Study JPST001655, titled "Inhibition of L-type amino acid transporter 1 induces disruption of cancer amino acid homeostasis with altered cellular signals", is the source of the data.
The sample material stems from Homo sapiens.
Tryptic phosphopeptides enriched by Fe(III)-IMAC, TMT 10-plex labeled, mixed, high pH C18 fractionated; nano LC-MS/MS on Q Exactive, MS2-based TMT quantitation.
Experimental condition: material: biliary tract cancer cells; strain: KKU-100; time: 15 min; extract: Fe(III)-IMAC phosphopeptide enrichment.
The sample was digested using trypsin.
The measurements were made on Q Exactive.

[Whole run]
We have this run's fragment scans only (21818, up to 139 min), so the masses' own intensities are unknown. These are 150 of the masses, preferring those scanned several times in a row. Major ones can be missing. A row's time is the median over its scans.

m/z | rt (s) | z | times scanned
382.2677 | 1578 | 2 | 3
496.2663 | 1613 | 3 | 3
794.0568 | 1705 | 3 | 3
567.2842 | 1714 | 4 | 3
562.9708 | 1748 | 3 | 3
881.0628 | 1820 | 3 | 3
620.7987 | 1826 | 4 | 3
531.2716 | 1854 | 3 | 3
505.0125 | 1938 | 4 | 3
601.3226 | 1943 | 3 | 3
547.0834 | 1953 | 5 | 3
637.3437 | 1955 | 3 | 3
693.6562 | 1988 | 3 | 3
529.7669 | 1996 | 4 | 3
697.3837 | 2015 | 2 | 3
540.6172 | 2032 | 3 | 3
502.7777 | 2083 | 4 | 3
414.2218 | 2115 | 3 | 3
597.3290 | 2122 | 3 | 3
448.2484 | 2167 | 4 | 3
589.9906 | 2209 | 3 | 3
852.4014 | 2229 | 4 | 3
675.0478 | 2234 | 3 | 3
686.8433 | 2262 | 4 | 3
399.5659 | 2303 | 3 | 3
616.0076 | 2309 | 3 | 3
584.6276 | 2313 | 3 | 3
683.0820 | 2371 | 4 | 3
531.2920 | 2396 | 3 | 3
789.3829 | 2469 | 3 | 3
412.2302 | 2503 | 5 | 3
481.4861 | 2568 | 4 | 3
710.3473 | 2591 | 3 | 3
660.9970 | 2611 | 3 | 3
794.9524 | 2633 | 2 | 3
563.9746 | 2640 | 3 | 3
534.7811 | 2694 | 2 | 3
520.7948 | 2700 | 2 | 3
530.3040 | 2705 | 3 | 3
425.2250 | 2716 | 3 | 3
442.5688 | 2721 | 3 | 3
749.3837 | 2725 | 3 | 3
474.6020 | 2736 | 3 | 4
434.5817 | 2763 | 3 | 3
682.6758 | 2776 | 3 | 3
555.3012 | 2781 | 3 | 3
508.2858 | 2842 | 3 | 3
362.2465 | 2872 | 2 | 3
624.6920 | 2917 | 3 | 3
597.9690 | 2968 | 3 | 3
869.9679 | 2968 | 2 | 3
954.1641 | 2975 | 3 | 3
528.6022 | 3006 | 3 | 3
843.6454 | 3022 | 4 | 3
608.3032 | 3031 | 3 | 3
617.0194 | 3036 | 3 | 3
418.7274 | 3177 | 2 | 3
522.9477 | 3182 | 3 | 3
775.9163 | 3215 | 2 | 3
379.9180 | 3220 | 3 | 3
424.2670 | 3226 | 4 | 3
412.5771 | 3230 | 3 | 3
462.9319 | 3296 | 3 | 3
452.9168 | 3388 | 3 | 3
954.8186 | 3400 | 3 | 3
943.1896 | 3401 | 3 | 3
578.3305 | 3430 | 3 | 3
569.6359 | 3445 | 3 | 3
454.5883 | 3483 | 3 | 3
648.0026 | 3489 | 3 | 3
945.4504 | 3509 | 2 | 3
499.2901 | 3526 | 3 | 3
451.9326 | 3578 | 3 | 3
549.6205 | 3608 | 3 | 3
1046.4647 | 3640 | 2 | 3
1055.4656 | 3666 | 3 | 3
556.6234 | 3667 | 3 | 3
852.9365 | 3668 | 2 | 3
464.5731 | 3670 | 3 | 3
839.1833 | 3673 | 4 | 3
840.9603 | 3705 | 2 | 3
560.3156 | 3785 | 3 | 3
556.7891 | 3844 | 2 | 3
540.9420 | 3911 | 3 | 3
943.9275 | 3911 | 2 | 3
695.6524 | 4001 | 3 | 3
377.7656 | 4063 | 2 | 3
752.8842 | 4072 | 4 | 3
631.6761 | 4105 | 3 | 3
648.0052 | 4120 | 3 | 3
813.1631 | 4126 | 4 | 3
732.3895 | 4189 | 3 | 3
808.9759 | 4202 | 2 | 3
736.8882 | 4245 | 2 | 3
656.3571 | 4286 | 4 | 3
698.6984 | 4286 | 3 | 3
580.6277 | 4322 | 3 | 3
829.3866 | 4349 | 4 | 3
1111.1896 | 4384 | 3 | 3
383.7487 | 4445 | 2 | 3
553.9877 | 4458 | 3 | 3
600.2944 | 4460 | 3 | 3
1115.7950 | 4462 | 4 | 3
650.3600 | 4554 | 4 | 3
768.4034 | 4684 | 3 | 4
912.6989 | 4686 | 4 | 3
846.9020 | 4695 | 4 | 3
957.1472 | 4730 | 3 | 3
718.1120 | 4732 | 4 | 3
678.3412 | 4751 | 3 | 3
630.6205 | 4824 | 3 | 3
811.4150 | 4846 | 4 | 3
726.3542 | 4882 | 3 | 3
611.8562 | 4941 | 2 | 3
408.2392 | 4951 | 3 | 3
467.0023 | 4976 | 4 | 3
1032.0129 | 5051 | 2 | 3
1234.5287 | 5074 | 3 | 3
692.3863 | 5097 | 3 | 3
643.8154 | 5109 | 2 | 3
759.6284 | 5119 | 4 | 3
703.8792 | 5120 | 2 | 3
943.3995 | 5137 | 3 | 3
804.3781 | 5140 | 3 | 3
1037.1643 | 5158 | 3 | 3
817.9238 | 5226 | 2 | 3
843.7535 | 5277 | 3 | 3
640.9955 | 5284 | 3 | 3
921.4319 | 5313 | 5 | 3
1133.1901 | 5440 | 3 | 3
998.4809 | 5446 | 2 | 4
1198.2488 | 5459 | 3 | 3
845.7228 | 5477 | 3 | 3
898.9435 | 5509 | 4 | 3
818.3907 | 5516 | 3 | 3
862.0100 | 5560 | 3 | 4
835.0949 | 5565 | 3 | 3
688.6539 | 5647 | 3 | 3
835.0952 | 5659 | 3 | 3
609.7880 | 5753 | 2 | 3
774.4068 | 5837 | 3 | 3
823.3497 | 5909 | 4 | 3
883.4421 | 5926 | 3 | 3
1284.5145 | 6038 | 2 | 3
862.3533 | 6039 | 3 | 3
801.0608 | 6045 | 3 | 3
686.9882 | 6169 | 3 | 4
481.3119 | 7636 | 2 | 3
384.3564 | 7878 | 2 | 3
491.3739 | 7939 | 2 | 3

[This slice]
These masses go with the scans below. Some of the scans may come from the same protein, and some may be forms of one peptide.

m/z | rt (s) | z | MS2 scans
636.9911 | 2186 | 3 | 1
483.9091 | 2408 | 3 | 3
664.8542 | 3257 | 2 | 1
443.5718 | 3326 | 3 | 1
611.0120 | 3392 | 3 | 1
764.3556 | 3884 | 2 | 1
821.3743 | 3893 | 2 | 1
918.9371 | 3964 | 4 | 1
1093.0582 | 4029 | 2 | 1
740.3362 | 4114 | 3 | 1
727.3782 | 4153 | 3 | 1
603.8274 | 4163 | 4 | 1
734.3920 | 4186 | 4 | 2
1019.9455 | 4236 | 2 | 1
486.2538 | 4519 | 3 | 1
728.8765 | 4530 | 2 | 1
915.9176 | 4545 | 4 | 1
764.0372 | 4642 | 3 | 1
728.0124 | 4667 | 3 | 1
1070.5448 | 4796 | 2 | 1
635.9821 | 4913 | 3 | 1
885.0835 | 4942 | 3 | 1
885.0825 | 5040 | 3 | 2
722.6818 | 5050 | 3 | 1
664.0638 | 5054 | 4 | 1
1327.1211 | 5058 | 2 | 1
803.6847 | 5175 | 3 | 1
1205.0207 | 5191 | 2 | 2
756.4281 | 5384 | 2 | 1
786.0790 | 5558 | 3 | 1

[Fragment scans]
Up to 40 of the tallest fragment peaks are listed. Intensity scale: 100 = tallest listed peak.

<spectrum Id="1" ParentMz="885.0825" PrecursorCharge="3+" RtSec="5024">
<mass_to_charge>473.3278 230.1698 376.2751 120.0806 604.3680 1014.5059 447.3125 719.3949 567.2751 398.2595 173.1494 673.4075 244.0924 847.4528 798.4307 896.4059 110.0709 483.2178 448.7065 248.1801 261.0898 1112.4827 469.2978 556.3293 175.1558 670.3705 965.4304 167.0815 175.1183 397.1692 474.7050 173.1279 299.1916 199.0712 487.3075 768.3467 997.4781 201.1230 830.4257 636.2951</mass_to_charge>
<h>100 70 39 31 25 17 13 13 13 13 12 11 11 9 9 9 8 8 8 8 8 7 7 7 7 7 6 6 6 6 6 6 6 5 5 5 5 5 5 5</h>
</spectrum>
Fragment assignments:
120.0806 Imm-F
173.1279 internal SL-CO
201.1230 internal SL
230.1698 cleaved tag
244.0924 internal QD
261.0898 internal EM
376.2751 y1
397.1692 b1
398.2595 b2-H3PO4
469.2978 b3-H3PO4
473.3278 y2
556.3293 b4-H3PO4
567.2751 b3
604.3680 y3
636.2951 b4-H2O
670.3705 b5-H3PO4
719.3949 y4
768.3467 b5
798.4307 b6-H3PO4
830.4257 y5-NH3
847.4528 y5
896.4059 b6
965.4304 b7-H2O
1014.5059 b8-H3PO4
1112.4827 b8
Potential peptides: {"[TMT6plex]-S[Phospho]VASNQSEMEFSSLQDMPK[TMT6plex]": "99%"}
Source protein: Cell cycle and apoptosis regulator protein 2 (CCAR2, Q8N163)

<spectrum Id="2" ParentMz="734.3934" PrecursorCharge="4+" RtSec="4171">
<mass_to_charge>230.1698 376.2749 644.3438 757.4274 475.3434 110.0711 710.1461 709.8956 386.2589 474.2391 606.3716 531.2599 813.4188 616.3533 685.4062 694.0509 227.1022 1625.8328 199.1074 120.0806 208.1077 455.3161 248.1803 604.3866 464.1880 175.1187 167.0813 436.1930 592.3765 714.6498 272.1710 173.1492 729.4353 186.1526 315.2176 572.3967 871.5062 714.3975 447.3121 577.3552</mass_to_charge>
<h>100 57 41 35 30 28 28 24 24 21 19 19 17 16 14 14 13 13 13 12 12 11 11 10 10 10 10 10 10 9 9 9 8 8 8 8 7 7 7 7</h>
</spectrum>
Fragment assignments:
175.1187 y1
230.1698 cleaved tag
272.1710 y2
315.2176 y3(2+)
474.2391 b2
531.2599 b3
606.3716 b7(2+)
616.3533 a4
644.3438 b4
709.8956 precursor-H3PO4(4+)
710.1461 precursor-H3PO4(4+) isotope
729.4353 a5
757.4274 b5
813.4188 y13-H3PO4(2+)
1625.8328 y13-H3PO4
Potential peptides: {"[TMT6plex]-EDGLLPK[TMT6plex]PLS[Phospho]SGGEEEEK[TMT6plex]PR": "50%", "[TMT6plex]-EDGLLPK[TMT6plex]PLSS[Phospho]GGEEEEK[TMT6plex]PR": "40%"}
Localization is not certain.
Source protein: Cell cycle and apoptosis regulator protein 2 (CCAR2, Q8N163)

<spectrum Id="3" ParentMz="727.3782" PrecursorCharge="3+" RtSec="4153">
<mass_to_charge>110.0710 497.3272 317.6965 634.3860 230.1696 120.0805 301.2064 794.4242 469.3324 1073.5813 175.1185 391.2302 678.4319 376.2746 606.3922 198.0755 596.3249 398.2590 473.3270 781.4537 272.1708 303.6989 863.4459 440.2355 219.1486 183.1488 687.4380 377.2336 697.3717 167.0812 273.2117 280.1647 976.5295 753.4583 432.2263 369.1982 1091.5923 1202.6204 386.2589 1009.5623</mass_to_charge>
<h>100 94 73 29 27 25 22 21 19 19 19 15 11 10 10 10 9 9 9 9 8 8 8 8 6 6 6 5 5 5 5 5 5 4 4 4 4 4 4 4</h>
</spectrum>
Fragment assignments:
110.0710 Imm-H
120.0805 Imm-F
175.1185 y1
230.1696 cleaved tag
273.2117 a1
301.2064 b1
317.6965 b4(2+)
369.1982 y3
391.2302 b5(2+)
398.2590 b2
432.2263 y9-H3PO4(2+)
440.2355 y4
469.3324 a3
497.3272 b3
596.3249 y6
606.3922 a4
634.3860 b4
697.3717 y7
753.4583 a5
781.4537 b5
794.4242 y8
863.4459 y9-H3PO4
976.5295 y10-H3PO4
1009.5623 b7
1073.5813 y11-H3PO4
1202.6204 y12-H3PO4
Potential peptides: {"[TMT6plex]-APVHFVEPLS[Phospho]PTGVAGHR": "99%"}
Source protein: Calmodulin-regulated spectrin-associated protein 1 (CAMSAP1, Q5T5Y3)

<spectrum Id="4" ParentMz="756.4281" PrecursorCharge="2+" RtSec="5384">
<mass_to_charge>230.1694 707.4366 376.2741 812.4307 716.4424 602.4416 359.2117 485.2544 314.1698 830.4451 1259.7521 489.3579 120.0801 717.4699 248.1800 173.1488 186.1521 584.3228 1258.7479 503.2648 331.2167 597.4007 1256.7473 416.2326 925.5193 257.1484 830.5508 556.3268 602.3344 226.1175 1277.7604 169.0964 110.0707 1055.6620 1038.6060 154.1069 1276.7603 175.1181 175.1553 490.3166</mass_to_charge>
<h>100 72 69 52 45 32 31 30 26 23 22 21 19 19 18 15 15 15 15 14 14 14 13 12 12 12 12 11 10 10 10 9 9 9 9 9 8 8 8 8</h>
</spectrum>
Fragment assignments:
230.1694 cleaved tag
331.2167 a1
359.2117 b1
376.2741 y1
416.2326 b2
485.2544 b3-H3PO4
489.3579 y2
584.3228 b4-H3PO4
602.4416 y3
707.4366 precursor-H3PO4(2+)
717.4699 y4
812.4307 b6-H3PO4
830.5508 y5
925.5193 b7-H3PO4
1038.6060 b8-H3PO4
1055.6620 y8-H3PO4
Potential peptides: {"[TMT6plex]-EGS[Phospho]VLDILK[TMT6plex]": "99%"}
Source protein: Nuclear pore complex protein Nup153 (NUP153, P49790)

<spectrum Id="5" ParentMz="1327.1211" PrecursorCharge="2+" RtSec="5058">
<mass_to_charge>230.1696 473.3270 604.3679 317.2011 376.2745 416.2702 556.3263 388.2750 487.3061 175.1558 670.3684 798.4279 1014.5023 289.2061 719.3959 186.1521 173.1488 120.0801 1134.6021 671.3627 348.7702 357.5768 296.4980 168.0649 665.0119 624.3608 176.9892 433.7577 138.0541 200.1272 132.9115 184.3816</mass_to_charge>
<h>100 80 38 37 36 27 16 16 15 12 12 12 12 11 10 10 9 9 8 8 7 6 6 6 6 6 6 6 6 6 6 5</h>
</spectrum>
Same neutral mass as scan 1, at another charge. A modification may sit on another residue here, which would move the fragments between the two sites. Shared peaks include scan 1's y1, y2, y3 and y4.
Fragment assignments:
120.0801 Imm-F
230.1696 cleaved tag
289.2061 a1
317.2011 b1
376.2745 y1
388.2750 a2
416.2702 b2
473.3270 y2
487.3061 b3
556.3263 b4-H3PO4
604.3679 y3
670.3684 b5-H3PO4
719.3959 y4
798.4279 b6-H3PO4
1014.5023 b8-H3PO4
1134.6021 y8
Potential peptides: {"[TMT6plex]-SVAS[Phospho]NQSEMEFSSLQDMPK[TMT6plex]": "95%", "[TMT6plex]-SVASNQS[Phospho]EMEFSSLQDMPK[TMT6plex]": "5%"}
Localization is not certain.
Source protein: Cell cycle and apoptosis regulator protein 2 (CCAR2, Q8N163)

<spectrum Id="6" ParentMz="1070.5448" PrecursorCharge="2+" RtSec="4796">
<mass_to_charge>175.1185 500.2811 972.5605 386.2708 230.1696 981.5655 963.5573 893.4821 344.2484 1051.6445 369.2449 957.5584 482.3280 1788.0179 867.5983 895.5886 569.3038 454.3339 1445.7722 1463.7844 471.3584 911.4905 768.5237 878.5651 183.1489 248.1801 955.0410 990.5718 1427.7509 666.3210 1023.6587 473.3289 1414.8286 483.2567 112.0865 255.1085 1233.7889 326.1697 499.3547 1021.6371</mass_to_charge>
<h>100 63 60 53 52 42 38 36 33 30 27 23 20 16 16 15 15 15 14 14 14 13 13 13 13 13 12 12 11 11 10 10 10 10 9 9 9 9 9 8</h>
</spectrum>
Fragment assignments:
112.0865 Imm-R-NH3
175.1185 y1
230.1696 cleaved tag
326.1697 internal PLD
386.2708 b1
471.3584 a2
482.3280 b2-NH3
483.2567 y4-NH3
499.3547 b2
500.2811 y4
569.3038 y5-H3PO4
867.5983 a6
878.5651 b6-NH3
893.4821 y8-H3PO4
895.5886 b6
1051.6445 b8-H3PO4
Potential peptides: {"[TMT6plex]-RIPSIVSS[Phospho]PLNS[Phospho]PLDR": "85%", "another sequence or form": "15%"}
Source protein: Nuclear pore complex protein Nup153 (NUP153, P49790)

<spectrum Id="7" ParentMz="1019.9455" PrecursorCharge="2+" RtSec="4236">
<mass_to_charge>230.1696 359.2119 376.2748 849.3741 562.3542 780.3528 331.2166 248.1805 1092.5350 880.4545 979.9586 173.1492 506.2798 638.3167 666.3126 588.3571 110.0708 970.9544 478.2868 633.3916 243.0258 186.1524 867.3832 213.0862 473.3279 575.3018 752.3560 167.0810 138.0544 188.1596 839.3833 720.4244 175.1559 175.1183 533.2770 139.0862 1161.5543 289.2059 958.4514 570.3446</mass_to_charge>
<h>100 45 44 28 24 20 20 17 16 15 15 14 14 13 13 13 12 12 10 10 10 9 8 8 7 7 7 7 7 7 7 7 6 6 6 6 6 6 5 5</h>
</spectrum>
Fragment assignments:
213.0862 internal PD
230.1696 cleaved tag
331.2166 a1
359.2119 b1
376.2748 y1
478.2868 a2
506.2798 b2
562.3542 y2
633.3916 y3
638.3167 a3
666.3126 b3
720.4244 y4
752.3560 a4
780.3528 b4
849.3741 b5-H3PO4
880.4545 y5
970.9544 precursor-H3PO4(2+)
1092.5350 y7
1161.5543 y8-H3PO4
Potential peptides: {"[TMT6plex]-EFC[Carbamidomethyl]NS[Phospho]PDC[Carbamidomethyl]SAWK[TMT6plex]": "99%"}
Source protein: Nuclear envelope integral membrane protein 1 (NEMP1, O14524)

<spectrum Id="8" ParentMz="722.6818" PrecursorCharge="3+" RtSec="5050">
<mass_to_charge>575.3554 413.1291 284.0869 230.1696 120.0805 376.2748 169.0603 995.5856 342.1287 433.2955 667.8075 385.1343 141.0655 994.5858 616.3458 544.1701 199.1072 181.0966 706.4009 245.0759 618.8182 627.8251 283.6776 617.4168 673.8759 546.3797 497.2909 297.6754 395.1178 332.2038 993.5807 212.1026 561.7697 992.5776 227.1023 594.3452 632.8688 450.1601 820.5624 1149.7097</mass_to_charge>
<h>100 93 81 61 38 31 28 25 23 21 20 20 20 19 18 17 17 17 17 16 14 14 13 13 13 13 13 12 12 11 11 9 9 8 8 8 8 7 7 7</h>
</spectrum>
Fragment assignments:
120.0805 Imm-F
169.0603 b2-H3PO4
181.0966 internal PT-H2O
199.1072 internal PT
230.1696 cleaved tag
245.0759 internal DE
284.0869 b3-H3PO4
376.2748 y1
413.1291 b4-H3PO4
544.1701 b5-H3PO4
575.3554 y6(2+)
632.8688 y7(2+)
706.4009 y8(2+)
820.5624 y3
1149.7097 y6
Potential peptides: {"[Acetyl]-S[Phospho]GDEMIFDPTMSK[TMT6plex]K[TMT6plex]": "99%"}
Source protein: Eukaryotic translation initiation factor 2 subunit 2 (EIF2S2, P20042)

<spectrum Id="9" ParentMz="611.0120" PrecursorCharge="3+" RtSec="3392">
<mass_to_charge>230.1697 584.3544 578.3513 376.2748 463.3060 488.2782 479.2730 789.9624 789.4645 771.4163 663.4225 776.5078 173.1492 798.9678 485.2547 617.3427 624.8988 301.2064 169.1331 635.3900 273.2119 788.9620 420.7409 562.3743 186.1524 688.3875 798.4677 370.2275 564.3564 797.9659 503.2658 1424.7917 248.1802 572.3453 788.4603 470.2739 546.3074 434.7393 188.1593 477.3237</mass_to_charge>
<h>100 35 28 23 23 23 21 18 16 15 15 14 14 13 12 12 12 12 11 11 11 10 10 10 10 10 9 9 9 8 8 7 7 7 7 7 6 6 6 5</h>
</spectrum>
Fragment assignments:
230.1697 cleaved tag
273.2119 a1
301.2064 b1
370.2275 b2-H3PO4
376.2748 y1
463.3060 y2
479.2730 b5-H3PO4(2+)
485.2547 b3-H3PO4
562.3743 y3
578.3513 precursor-H3PO4(3+)
624.8988 y7(2+)
663.4225 y4
776.5078 y5
Potential peptides: {"[TMT6plex]-AS[Phospho]DK[TMT6plex]DITVSK[TMT6plex]": "99%"}
Source protein: Nuclear pore complex protein Nup153 (NUP153, P49790)

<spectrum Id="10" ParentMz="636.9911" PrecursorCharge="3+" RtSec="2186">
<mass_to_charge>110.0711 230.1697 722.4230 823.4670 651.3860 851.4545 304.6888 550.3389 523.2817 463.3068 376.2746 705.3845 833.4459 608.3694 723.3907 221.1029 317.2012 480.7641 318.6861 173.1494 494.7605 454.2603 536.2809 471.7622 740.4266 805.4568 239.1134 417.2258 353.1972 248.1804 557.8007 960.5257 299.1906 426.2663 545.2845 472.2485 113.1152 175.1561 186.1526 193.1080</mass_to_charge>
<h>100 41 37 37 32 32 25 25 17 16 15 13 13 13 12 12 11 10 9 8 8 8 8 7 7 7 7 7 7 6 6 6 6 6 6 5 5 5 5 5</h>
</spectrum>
Fragment assignments:
110.0711 Imm-H
221.1029 internal HT-H2O
230.1697 cleaved tag
239.1134 internal HT
317.2012 b1
318.6861 b4-H3PO4(2+)
376.2746 y1
426.2663 a2
454.2603 b2
463.3068 y2
471.7622 y7-H2O(2+)
480.7641 y7(2+)
494.7605 b7-H3PO4(2+)
523.2817 b3-H3PO4
536.2809 y8-NH3(2+)
545.2845 b8-H3PO4(2+)
550.3389 y3
651.3860 y4
722.4230 y5
723.3907 b5-H3PO4
805.4568 y6-H2O
823.4670 y6
851.4545 b6-H3PO4
960.5257 y7
Potential peptides: {"[TMT6plex]-SHS[Phospho]LSQHTATSSK[TMT6plex]": "95%"}
Source protein: Nuclear pore complex protein Nup153 (NUP153, P49790)

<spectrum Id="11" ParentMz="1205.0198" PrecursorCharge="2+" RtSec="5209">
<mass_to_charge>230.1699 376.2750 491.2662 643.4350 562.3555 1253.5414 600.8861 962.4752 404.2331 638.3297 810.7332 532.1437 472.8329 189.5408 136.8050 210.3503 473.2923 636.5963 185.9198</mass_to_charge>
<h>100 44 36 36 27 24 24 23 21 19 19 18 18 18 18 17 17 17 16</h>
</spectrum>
Fragment assignments:
230.1699 cleaved tag
376.2750 y1
404.2331 b2
491.2662 b3
562.3555 y2
638.3297 b4
Potential peptides: {"[TMT6plex]-SSSFS[Phospho]SWDDSSDSYWK[TMT6plex]": "20%", "[TMT6plex]-SSSFSSWDDSSDS[Phospho]YWK[TMT6plex]": "20%", "[TMT6plex]-SSSFSS[Phospho]WDDSSDSYWK[TMT6plex]": "15%", "[TMT6plex]-SSSFSSWDDS[Phospho]SDSYWK[TMT6plex]": "15%", "another sequence or form": "30%"}
Localization is not certain.
Source protein: ADP-ribosylation factor GTPase-activating protein 3 (ARFGAP3, Q9NP61), if the peptide is right

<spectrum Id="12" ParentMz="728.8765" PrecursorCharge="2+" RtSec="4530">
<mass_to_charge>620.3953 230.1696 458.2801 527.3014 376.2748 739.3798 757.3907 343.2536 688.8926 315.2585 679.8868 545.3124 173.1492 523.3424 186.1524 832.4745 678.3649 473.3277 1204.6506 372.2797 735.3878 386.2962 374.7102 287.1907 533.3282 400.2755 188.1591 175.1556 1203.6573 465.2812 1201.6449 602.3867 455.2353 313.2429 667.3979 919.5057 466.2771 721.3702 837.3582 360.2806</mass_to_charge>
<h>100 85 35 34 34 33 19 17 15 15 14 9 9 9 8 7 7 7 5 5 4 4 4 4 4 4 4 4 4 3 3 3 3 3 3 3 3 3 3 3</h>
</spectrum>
Fragment assignments:
230.1696 cleaved tag
315.2585 a1
343.2536 b1
376.2748 y1
458.2801 b2
523.3424 y2
527.3014 b3-H3PO4
602.3867 y3-H2O
620.3953 y3
679.8868 precursor-H3PO4(2+)
739.3798 b5-H3PO4
832.4745 y5
837.3582 b5
Potential peptides: {"[TMT6plex]-LDS[Phospho]PDPFK[TMT6plex]": "99%"}
Source protein: Epidermal growth factor receptor substrate 15 (EPS15, P42566)

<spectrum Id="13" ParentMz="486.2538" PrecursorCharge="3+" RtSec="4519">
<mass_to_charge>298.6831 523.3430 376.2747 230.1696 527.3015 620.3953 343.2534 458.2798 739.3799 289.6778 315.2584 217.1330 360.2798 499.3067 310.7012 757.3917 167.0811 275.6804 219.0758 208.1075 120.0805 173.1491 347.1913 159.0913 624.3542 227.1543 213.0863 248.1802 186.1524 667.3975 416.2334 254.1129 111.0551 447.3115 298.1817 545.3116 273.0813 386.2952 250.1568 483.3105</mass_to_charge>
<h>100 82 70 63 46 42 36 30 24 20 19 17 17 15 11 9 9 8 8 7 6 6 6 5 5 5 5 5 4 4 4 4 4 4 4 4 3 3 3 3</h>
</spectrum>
The same neutral mass as scan 12, at another charge and at about the same time. Recurring here: that scan's b1, b2, y1, y2 and y3.
Fragment assignments:
120.0805 Imm-F
213.0863 internal PD
230.1696 cleaved tag
310.7012 y3(2+)
315.2584 a1
343.2534 b1
376.2747 y1
458.2798 b2
523.3430 y2
527.3015 b3-H3PO4
620.3953 y3
624.3542 b4-H3PO4
739.3799 b5-H3PO4
Potential peptides: {"[TMT6plex]-LDS[Phospho]PDPFK[TMT6plex]": "99%"}
Source protein: Epidermal growth factor receptor substrate 15 (EPS15, P42566)

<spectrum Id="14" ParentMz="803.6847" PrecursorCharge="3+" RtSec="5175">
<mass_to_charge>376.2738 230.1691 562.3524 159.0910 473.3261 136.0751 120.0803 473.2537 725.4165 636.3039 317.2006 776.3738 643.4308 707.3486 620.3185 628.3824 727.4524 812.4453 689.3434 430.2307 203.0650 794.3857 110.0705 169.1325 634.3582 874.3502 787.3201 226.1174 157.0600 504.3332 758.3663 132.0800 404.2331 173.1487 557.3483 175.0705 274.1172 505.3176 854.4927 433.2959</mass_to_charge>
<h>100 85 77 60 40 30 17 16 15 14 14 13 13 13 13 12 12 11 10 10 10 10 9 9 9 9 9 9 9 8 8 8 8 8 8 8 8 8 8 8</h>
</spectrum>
Fragment assignments:
120.0803 Imm-F
136.0751 Imm-Y
157.0600 internal SS-H2O
159.0910 Imm-W
175.0705 internal SS
203.0650 internal DS
230.1691 cleaved tag
274.1172 internal SW
317.2006 b1
376.2738 y1
404.2331 b2
473.2537 b3-H3PO4
562.3524 y2
620.3185 b4-H3PO4
707.3486 b5-H3PO4
725.4165 y3
787.3201 b5-H2O
794.3857 b6-H3PO4
812.4453 y4
874.3502 b6-H2O
Potential peptides: {"[TMT6plex]-SSS[Phospho]FSSWDDSSDSYWK[TMT6plex]": "90%"}
Source protein: ADP-ribosylation factor GTPase-activating protein 3 (ARFGAP3, Q9NP61)

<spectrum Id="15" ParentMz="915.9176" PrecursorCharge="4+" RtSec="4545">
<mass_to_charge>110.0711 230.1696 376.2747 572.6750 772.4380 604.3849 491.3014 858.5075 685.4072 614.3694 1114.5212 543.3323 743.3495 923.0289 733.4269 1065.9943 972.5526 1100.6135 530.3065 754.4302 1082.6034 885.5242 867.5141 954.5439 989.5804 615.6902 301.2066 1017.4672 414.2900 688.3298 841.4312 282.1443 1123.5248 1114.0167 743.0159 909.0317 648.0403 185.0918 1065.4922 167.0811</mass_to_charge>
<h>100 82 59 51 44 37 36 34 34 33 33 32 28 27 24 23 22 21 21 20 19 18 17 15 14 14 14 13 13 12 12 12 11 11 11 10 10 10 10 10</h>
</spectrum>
Fragment assignments: none
Potential peptides: unassigned

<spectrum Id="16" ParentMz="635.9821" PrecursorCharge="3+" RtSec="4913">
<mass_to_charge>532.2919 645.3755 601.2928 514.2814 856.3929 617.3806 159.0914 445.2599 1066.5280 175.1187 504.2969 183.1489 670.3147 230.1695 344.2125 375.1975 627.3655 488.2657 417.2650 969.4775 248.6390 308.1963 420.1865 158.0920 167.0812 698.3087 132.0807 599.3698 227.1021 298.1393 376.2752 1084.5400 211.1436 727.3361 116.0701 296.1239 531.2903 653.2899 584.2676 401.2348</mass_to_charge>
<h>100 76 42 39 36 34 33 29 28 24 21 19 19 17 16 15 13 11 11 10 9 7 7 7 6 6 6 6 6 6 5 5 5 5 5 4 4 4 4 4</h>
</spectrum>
Fragment assignments:
158.0920 y1-NH3
159.0914 Imm-W
175.1187 y1
183.1489 internal LP-CO
211.1436 internal LP
227.1021 internal PE
230.1695 cleaved tag
298.1393 internal PEA
308.1963 internal LPP
344.2125 b1
375.1975 y3
417.2650 a2
445.2599 b2
504.2969 a3
514.2814 b3-H2O
532.2919 b3
584.2676 y5-NH3
601.2928 y5
617.3806 a4
627.3655 b4-H2O
645.3755 b4
670.3147 y6-H3PO4
856.3929 y7-H3PO4
969.4775 y8-H3PO4
1066.5280 y9-H3PO4
Potential peptides: {"[TMT6plex]-NTSLPPLWS[Phospho]PEAER": "99%"}
Source protein: Nuclear pore complex protein Nup153 (NUP153, P49790)

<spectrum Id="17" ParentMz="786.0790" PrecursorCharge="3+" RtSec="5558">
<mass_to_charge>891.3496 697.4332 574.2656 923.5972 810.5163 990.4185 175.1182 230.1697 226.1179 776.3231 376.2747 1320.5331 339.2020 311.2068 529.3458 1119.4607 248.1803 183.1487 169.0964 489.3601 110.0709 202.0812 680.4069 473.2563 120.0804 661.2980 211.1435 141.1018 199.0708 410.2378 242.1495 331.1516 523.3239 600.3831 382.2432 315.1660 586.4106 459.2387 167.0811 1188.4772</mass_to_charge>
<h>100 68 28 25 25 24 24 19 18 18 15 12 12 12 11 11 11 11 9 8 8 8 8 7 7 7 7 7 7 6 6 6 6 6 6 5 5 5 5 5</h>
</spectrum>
Fragment assignments:
141.1018 internal PA-CO
169.0964 internal PA
175.1182 y1
183.1487 internal LP-CO
202.0812 internal SN
211.1435 internal LP
226.1179 internal PAG
230.1697 cleaved tag
242.1495 internal AGI
315.1660 internal SNL
339.2020 internal LPAG
410.2378 internal PAGIA
459.2387 b2
523.3239 internal PAGIAL
529.3458 y5
574.2656 b3
600.3831 y6
661.2980 b4
680.4069 y7-NH3
697.4332 y7
776.3231 b5
810.5163 y8
891.3496 b6
923.5972 y9
990.4185 b7
1119.4607 b8
1188.4772 b9-H2O
1320.5331 b10
Potential peptides: {"[TMT6plex]-DNDSDDVESNLLLPAGIALR": "99%"}
Source protein: Myoferlin (MYOF, Q9NZM1)

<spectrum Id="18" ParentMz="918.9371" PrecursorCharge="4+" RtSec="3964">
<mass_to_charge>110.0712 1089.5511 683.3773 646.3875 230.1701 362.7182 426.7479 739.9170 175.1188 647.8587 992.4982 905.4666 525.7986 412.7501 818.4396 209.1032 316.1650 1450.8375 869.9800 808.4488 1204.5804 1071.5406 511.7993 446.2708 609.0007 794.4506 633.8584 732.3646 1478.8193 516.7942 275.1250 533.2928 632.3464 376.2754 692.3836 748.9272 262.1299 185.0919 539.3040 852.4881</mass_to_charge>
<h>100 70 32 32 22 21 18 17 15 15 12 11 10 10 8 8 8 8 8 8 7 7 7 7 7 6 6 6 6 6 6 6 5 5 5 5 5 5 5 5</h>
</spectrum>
Fragment assignments:
110.0712 Imm-H
175.1188 y1
185.0919 internal PS
209.1032 internal HA
230.1701 cleaved tag
275.1250 internal HH
316.1650 internal PFA
362.7182 b5-H3PO4(2+)
426.7479 b6-H3PO4(2+)
446.2708 y4
525.7986 b8-H3PO4(2+)
646.3875 y6
647.8587 b10-H3PO4(2+)
683.3773 b11-H3PO4(2+)
732.3646 b11(2+)
739.9170 b12-H3PO4(2+)
808.4488 b13-H3PO4(2+)
818.4396 y8
852.4881 b6-H3PO4
905.4666 y9
992.4982 y10
1071.5406 y11-H2O
1089.5511 y11
1204.5804 y12
1478.8193 b12-H3PO4
Potential peptides: {"[TMT6plex]-TRPAS[Phospho]QPTPFALHHAASC[Carbamidomethyl]EVDPSSGDSISLAR via the M+1 peak": "55%", "[TMT6plex]-T[Phospho]RPASQPTPFALHHAASC[Carbamidomethyl]EVDPSSGDSISLAR via the M+1 peak": "30%"}
Localization is not certain.
Source protein: Calmodulin-regulated spectrin-associated protein 1 (CAMSAP1, Q5T5Y3)

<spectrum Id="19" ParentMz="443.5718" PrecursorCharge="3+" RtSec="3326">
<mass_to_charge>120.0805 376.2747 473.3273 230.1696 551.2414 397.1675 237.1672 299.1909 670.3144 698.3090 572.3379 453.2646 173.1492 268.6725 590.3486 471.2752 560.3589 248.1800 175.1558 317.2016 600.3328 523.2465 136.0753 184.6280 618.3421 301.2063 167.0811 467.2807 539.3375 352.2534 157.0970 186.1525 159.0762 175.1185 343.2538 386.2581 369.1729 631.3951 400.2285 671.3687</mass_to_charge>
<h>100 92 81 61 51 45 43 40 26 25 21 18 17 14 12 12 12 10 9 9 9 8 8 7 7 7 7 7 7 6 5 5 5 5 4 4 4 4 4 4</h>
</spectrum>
Fragment assignments:
120.0805 Imm-F
159.0762 internal AS
230.1696 cleaved tag
237.1672 y2(2+)
369.1729 a1
376.2747 y1
397.1675 b1
453.2646 b3-H3PO4
473.3273 y2
523.2465 a3
551.2414 b3
560.3589 y3
600.3328 b4-H3PO4
631.3951 y4
670.3144 a4
671.3687 b5-H3PO4
698.3090 b4
Potential peptides: {"[TMT6plex]-S[Phospho]PGFASPK[TMT6plex]": "99%"}
Source protein: Nuclear pore complex protein Nup153 (NUP153, P49790)

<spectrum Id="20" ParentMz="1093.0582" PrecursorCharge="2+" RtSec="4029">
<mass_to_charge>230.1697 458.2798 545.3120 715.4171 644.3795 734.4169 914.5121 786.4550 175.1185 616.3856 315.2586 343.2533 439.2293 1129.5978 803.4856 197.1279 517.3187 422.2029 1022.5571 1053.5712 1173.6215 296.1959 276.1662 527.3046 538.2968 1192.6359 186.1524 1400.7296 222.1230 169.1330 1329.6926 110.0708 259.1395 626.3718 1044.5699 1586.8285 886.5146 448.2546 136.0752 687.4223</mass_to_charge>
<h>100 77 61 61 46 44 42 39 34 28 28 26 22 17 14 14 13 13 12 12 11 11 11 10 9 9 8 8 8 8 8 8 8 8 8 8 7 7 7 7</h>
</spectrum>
Fragment assignments:
136.0752 Imm-Y
169.1330 internal PV-CO
175.1185 y1
197.1279 internal PV
230.1697 cleaved tag
259.1395 y2-NH3
276.1662 y2
296.1959 internal PVV
315.2586 a1
343.2533 b1
422.2029 y3-NH3
439.2293 y3
458.2798 b2
517.3187 a3
527.3046 b3-H2O
538.2968 y4
545.3120 b3
616.3856 a4
626.3718 b4-H2O
644.3795 b4
687.4223 a5
715.4171 b5
734.4169 y6
786.4550 b6
886.5146 a7
914.5121 b7
1173.6215 y11-H3PO4
Potential peptides: {"[TMT6plex]-IDSVAAQPTATS[Phospho]PVVYTR": "80%", "[TMT6plex]-IDSVAAQPT[Phospho]ATSPVVYTR": "10%", "[TMT6plex]-IDSVAAQPTAT[Phospho]SPVVYTR": "5%"}
Localization is not certain.
Source protein: Nuclear pore complex protein Nup153 (NUP153, P49790)

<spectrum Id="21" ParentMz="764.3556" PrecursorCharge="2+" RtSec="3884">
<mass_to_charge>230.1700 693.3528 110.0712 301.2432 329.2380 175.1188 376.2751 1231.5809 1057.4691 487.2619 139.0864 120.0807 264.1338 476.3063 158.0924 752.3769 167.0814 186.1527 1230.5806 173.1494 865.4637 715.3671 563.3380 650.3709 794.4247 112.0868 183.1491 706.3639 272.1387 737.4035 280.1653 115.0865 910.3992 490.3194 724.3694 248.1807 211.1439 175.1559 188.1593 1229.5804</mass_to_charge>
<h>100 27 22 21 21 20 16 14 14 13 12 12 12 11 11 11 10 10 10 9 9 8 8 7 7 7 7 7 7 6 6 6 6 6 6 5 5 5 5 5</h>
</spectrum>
Fragment assignments:
112.0868 Imm-R-NH3
120.0807 Imm-F
158.0924 y1-NH3
175.1188 y1
230.1700 cleaved tag
301.2432 a1
329.2380 b1
476.3063 b2
563.3380 b3
650.3709 b4
715.3671 precursor-H3PO4(2+)
737.4035 b5
794.4247 b6
Potential peptides: {"[TMT6plex]-VFSSSGTS[Phospho]FSGR": "45%", "[TMT6plex]-VFSSSGTSFS[Phospho]GR": "35%", "[TMT6plex]-VFSSSGT[Phospho]SFSGR": "20%"}
Localization is not certain.
Source protein: Nuclear pore complex protein Nup153 (NUP153, P49790)

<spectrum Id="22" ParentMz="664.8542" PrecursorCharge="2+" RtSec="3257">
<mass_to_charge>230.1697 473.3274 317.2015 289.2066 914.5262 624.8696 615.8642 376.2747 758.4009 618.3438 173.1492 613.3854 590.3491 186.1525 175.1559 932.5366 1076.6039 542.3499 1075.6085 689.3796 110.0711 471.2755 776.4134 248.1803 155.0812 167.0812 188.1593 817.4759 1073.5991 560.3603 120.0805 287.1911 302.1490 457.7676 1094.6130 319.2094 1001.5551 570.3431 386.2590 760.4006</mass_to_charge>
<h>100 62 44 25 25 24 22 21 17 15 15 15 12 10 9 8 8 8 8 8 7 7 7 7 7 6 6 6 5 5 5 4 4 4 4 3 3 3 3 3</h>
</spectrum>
Fragment assignments:
120.0805 Imm-F
155.0812 internal PG
230.1697 cleaved tag
289.2066 a1
302.1490 internal PGF
317.2015 b1
376.2747 y1
386.2590 a2
457.7676 y7-H3PO4(2+)
471.2755 b3
473.3274 y2
542.3499 y3-H3PO4
590.3491 a4
613.3854 y4-H3PO4
615.8642 precursor-H3PO4(2+)
618.3438 b4
689.3796 b5
758.4009 b6-H3PO4
817.4759 y6-H3PO4
914.5262 y7-H3PO4
Potential peptides: {"[TMT6plex]-SPGFAS[Phospho]PK[TMT6plex]": "99%"}
Source protein: Nuclear pore complex protein Nup153 (NUP153, P49790)

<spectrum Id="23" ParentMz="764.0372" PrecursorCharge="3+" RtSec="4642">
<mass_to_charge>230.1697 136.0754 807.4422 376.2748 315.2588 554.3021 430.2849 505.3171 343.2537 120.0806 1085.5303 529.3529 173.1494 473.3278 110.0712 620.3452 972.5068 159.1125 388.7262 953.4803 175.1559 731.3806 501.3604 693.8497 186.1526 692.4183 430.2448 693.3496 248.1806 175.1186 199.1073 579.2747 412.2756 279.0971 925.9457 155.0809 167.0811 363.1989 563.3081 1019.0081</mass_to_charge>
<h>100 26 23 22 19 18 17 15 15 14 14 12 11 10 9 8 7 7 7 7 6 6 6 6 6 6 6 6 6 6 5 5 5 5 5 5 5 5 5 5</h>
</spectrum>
Fragment assignments:
120.0806 Imm-F
136.0754 Imm-Y
230.1697 cleaved tag
279.0971 internal YD
315.2588 a1
343.2537 b1
376.2748 y1
388.7262 y4(2+)
412.2756 b2-H2O
430.2448 y5-H3PO4(2+)
430.2849 b2
501.3604 a3
505.3171 y2
529.3529 b3
554.3021 y7-H3PO4(2+)
620.3452 y3
692.4183 b4
693.3496 y9-H3PO4(2+)
693.8497 y9-H3PO4(2+) isotope
731.3806 precursor-H3PO4(3+)
807.4422 b5
1085.5303 b7
Potential peptides: {"[TMT6plex]-ISVYDYDTFT[Phospho]RDEK[TMT6plex]": "75%", "[TMT6plex]-ISVYDYDT[Phospho]FTRDEK[TMT6plex]": "20%"}
Localization is not certain.
Source protein: Myoferlin (MYOF, Q9NZM1)

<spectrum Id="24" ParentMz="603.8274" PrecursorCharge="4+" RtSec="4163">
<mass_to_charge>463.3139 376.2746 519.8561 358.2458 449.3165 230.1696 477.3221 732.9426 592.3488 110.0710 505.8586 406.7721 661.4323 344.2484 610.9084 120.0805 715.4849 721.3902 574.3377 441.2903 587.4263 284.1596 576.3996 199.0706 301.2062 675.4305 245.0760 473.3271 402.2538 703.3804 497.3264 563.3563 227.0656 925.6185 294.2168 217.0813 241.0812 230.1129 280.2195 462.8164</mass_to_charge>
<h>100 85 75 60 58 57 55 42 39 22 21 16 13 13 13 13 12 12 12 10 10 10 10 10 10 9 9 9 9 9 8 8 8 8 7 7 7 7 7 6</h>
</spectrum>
Fragment assignments: none
Potential peptides: not identified

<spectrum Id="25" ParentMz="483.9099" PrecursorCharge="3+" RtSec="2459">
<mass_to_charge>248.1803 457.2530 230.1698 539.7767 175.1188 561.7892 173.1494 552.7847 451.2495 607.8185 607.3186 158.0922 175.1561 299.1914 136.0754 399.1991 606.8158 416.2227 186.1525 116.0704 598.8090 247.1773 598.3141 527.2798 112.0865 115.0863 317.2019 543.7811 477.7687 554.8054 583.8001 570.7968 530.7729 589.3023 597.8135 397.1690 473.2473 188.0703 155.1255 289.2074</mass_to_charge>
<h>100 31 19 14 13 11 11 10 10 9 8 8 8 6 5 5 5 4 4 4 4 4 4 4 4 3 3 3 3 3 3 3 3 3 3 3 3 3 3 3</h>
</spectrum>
Fragment assignments: none
Potential peptides: unidentified

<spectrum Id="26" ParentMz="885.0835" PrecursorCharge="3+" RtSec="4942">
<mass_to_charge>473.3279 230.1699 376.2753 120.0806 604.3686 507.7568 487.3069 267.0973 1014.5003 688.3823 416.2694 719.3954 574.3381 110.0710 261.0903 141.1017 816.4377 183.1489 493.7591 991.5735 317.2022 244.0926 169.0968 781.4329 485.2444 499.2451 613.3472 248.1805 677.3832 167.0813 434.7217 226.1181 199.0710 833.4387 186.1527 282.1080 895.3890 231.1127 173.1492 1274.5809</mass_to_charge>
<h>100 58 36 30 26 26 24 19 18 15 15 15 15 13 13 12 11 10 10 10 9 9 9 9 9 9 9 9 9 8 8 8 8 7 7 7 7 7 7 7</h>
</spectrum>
The same neutral mass as scan 5, at another charge, but 2 min earlier. A modification may sit on another residue here, which would move the fragments between the two sites. Recurring here: scan 5's b1, b2, b3, y1, y2, y3 and y4.
Fragment assignments:
120.0806 Imm-F
230.1699 cleaved tag
244.0926 internal QD
261.0903 internal EM
317.2022 b1
376.2753 y1
416.2694 b2
473.3279 y2
487.3069 b3
574.3381 b4
604.3686 y3
688.3823 b5
719.3954 y4
816.4377 b6
1014.5003 b8-H3PO4
1274.5809 b10-H3PO4
Potential peptides: {"[TMT6plex]-SVASNQS[Phospho]EMEFSSLQDMPK[TMT6plex]": "98%"}
Source protein: Cell cycle and apoptosis regulator protein 2 (CCAR2, Q8N163)

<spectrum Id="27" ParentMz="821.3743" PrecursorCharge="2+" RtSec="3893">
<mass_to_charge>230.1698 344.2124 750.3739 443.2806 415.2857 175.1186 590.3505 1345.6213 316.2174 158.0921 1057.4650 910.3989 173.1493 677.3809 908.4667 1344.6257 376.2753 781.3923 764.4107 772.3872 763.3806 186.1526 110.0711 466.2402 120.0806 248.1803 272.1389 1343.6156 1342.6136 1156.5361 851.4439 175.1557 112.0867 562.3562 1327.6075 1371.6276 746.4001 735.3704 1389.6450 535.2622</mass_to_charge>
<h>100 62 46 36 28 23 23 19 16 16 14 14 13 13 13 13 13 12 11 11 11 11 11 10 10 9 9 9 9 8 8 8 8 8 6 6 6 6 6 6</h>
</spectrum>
Fragment assignments:
112.0867 Imm-R-NH3
120.0806 Imm-F
158.0921 y1-NH3
175.1186 y1
230.1698 cleaved tag
316.2174 a1
344.2124 b1
415.2857 a2
443.2806 b2
466.2402 y4
535.2622 y5-H3PO4
562.3562 a3
590.3505 b3
677.3809 b4
746.4001 b5-H2O
764.4107 b5
772.3872 precursor-H3PO4(2+)
851.4439 b6
908.4667 b7
Potential peptides: {"[TMT6plex]-NVFSSSGTS[Phospho]FSGR": "90%"}
Source protein: Nuclear pore complex protein Nup153 (NUP153, P49790)

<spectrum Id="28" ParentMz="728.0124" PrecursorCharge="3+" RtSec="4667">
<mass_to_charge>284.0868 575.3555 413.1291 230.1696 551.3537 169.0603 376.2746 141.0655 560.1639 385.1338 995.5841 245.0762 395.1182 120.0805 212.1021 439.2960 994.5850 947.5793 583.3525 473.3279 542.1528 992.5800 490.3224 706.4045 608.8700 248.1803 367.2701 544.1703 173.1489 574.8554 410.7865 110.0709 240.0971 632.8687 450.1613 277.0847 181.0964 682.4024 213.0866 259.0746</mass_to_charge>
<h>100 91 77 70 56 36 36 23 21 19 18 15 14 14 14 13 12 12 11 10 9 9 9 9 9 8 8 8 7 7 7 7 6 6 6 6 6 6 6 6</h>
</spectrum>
Compared with scan 8, the neutral mass is about 15.99 Da heavier. Shared peaks include scan 8's y1, y6(2+), y7(2+) and y8(2+).
Fragment assignments:
120.0805 Imm-F
169.0603 b2-H3PO4
213.0866 internal DP
230.1696 cleaved tag
245.0762 internal DE
259.0746 internal EM[Oxidation]-H2O
277.0847 internal EM[Oxidation]
284.0868 b3-H3PO4
367.2701 y2(2+)
376.2746 y1
410.7865 y3(2+)
413.1291 b4-H3PO4
560.1639 b5-H3PO4
575.3555 y6(2+)
632.8687 y7(2+)
706.4045 y8(2+)
Potential peptides: {"[Acetyl]-S[Phospho]GDEM[Oxidation]IFDPTMSK[TMT6plex]K[TMT6plex]": "99%"}
Source protein: Eukaryotic translation initiation factor 2 subunit 2 (EIF2S2, P20042)

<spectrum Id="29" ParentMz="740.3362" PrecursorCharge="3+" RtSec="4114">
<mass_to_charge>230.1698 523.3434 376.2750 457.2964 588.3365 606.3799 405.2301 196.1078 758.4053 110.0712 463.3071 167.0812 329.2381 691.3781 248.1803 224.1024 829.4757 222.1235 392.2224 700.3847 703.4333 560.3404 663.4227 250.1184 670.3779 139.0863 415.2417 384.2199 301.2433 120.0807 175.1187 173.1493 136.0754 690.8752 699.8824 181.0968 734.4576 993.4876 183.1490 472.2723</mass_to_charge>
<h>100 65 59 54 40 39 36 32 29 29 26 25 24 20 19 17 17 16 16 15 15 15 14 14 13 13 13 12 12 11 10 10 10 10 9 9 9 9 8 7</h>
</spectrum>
Fragment assignments:
120.0807 Imm-F
230.1698 cleaved tag
301.2433 a1
329.2381 b1
376.2750 y1
384.2199 y4(2+)
457.2964 b2
523.3434 y2
560.3404 a3
588.3365 b3
606.3799 y3-CH4SO
670.3779 y3
703.4333 y4-CH4SO
758.4053 b5-H3PO4
Potential peptides: {"[TMT6plex]-VQMTS[Phospho]PSSTGS[Phospho]PM[Oxidation]FK[TMT6plex]": "50%", "[TMT6plex]-VQMTS[Phospho]PSS[Phospho]TGSPM[Oxidation]FK[TMT6plex]": "10%", "[TMT6plex]-VQMTS[Phospho]PSST[Phospho]GSPM[Oxidation]FK[TMT6plex]": "10%", "[TMT6plex]-VQMTS[Phospho]PS[Phospho]STGSPM[Oxidation]FK[TMT6plex]": "10%", "another sequence or form": "20%"}
Localization is not certain.
Source protein: Nuclear pore complex protein Nup153 (NUP153, P49790), if the peptide is right

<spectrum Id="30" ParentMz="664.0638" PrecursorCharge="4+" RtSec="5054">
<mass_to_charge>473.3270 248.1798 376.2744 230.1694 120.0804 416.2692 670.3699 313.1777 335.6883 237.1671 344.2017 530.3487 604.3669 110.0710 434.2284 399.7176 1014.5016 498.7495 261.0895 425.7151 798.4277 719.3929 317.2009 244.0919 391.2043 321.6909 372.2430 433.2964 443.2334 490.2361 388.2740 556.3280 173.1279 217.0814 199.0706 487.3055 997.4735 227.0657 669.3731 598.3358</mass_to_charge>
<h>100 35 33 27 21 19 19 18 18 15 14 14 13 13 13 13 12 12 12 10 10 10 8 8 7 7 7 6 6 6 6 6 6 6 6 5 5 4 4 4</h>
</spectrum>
The same neutral mass as scan 1, in a different charge state. A modification may sit on another residue here, which would move the fragments between the two sites. Recurring here: that scan's y1, y2, y3 and y4.
Fragment assignments:
120.0804 Imm-F
199.0706 internal SE-H2O
217.0814 internal SE
230.1694 cleaved tag
237.1671 y2(2+)
244.0919 internal QD
261.0895 internal EM
317.2009 b1
376.2744 y1
388.2740 a2
416.2692 b2
473.3270 y2
487.3055 b3
556.3280 b4-H3PO4
604.3669 y3
670.3699 b5-H3PO4
719.3929 y4
798.4277 b6-H3PO4
1014.5016 b8-H3PO4
Potential peptides: {"[TMT6plex]-SVAS[Phospho]NQSEMEFSSLQDMPK[TMT6plex]": "99%"}
Source protein: Cell cycle and apoptosis regulator protein 2 (CCAR2, Q8N163)

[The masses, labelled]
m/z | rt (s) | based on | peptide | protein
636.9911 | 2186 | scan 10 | [TMT6plex]-SHS[Phospho]LSQHTATSSK[TMT6plex] | NUP153
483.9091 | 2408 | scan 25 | not assigned | -
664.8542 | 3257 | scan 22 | [TMT6plex]-SPGFAS[Phospho]PK[TMT6plex] | NUP153
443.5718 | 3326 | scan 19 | [TMT6plex]-S[Phospho]PGFASPK[TMT6plex] | NUP153
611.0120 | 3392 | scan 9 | [TMT6plex]-AS[Phospho]DK[TMT6plex]DITVSK[TMT6plex] | NUP153
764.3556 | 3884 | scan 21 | [TMT6plex]-VFSSSGTS[Phospho]FSGR (site uncertain) | NUP153
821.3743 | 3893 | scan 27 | [TMT6plex]-NVFSSSGTS[Phospho]FSGR | NUP153
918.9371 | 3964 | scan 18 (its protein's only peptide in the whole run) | [TMT6plex]-TRPAS[Phospho]QPTPFALHHAASC[Carbamidomethyl]EVDPSSGDSISLAR via the M+1 peak (site uncertain) | CAMSAP1 (rests on one peptide)
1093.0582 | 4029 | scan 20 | [TMT6plex]-IDSVAAQPTATS[Phospho]PVVYTR (site uncertain) | NUP153
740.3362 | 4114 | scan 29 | [TMT6plex]-VQMTS[Phospho]PSSTGS[Phospho]PM[Oxidation]FK[TMT6plex] (uncertain) | NUP153, if the peptide is right
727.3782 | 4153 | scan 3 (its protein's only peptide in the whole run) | [TMT6plex]-APVHFVEPLS[Phospho]PTGVAGHR | CAMSAP1 (rests on one peptide)
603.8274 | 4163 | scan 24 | not assigned | -
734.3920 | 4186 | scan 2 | [TMT6plex]-EDGLLPK[TMT6plex]PLS[Phospho]SGGEEEEK[TMT6plex]PR (site uncertain) | CCAR2
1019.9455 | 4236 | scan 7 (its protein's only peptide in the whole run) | [TMT6plex]-EFC[Carbamidomethyl]NS[Phospho]PDC[Carbamidomethyl]SAWK[TMT6plex] | NEMP1 (rests on one peptide)
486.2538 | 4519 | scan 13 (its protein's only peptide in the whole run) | [TMT6plex]-LDS[Phospho]PDPFK[TMT6plex] | EPS15 (rests on one peptide)
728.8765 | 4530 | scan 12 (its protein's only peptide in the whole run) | [TMT6plex]-LDS[Phospho]PDPFK[TMT6plex] | EPS15 (rests on one peptide)
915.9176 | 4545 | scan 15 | not assigned | -
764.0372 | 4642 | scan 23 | [TMT6plex]-ISVYDYDTFT[Phospho]RDEK[TMT6plex] (site uncertain) | MYOF
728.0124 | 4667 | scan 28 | [Acetyl]-S[Phospho]GDEM[Oxidation]IFDPTMSK[TMT6plex]K[TMT6plex] | EIF2S2
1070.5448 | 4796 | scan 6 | [TMT6plex]-RIPSIVSS[Phospho]PLNS[Phospho]PLDR | NUP153
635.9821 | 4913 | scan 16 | [TMT6plex]-NTSLPPLWS[Phospho]PEAER | NUP153
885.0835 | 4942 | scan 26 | [TMT6plex]-SVASNQS[Phospho]EMEFSSLQDMPK[TMT6plex] | CCAR2
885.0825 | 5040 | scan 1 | [TMT6plex]-S[Phospho]VASNQSEMEFSSLQDMPK[TMT6plex] | CCAR2
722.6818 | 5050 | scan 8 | [Acetyl]-S[Phospho]GDEMIFDPTMSK[TMT6plex]K[TMT6plex] | EIF2S2
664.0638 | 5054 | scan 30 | [TMT6plex]-SVAS[Phospho]NQSEMEFSSLQDMPK[TMT6plex] | CCAR2
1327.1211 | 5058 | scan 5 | [TMT6plex]-SVAS[Phospho]NQSEMEFSSLQDMPK[TMT6plex] (site uncertain) | CCAR2
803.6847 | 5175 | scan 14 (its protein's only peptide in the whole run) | [TMT6plex]-SSS[Phospho]FSSWDDSSDSYWK[TMT6plex] | ARFGAP3 (rests on one peptide)
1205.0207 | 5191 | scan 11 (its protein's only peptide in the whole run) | [TMT6plex]-SSSFS[Phospho]SWDDSSDSYWK[TMT6plex] (only a guess) | ARFGAP3, if the peptide is right (rests on one peptide)
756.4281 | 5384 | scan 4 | [TMT6plex]-EGS[Phospho]VLDILK[TMT6plex] | NUP153
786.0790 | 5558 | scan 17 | [TMT6plex]-DNDSDDVESNLLLPAGIALR | MYOF

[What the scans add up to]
- Scans 1, 2, 5, 26 and 30: 2 peptides of Cell cycle and apoptosis regulator protein 2 (CCAR2, Q8N163). These scans cover residues 617-636 and 675-693 of its 923 residues.
- Scans 3 and 18: 2 peptides of Calmodulin-regulated spectrin-associated protein 1 (CAMSAP1, Q5T5Y3). These scans cover residues 466-497 and 1071-1088 of its 1602 residues.
- Scans 4, 6, 9, 10, 16, 19, 20, 21, 22 and 27: 9 peptides of Nuclear pore complex protein Nup153 (NUP153, P49790). These scans cover residues 191-227, 327-342, 605-639 and 1453-1465 of its 1475 residues. Scan 29 may belong here too.
- Scans 17 and 23: 2 peptides of Myoferlin (MYOF, Q9NZM1). These scans cover residues 337-356 and 1620-1633 of its 2061 residues.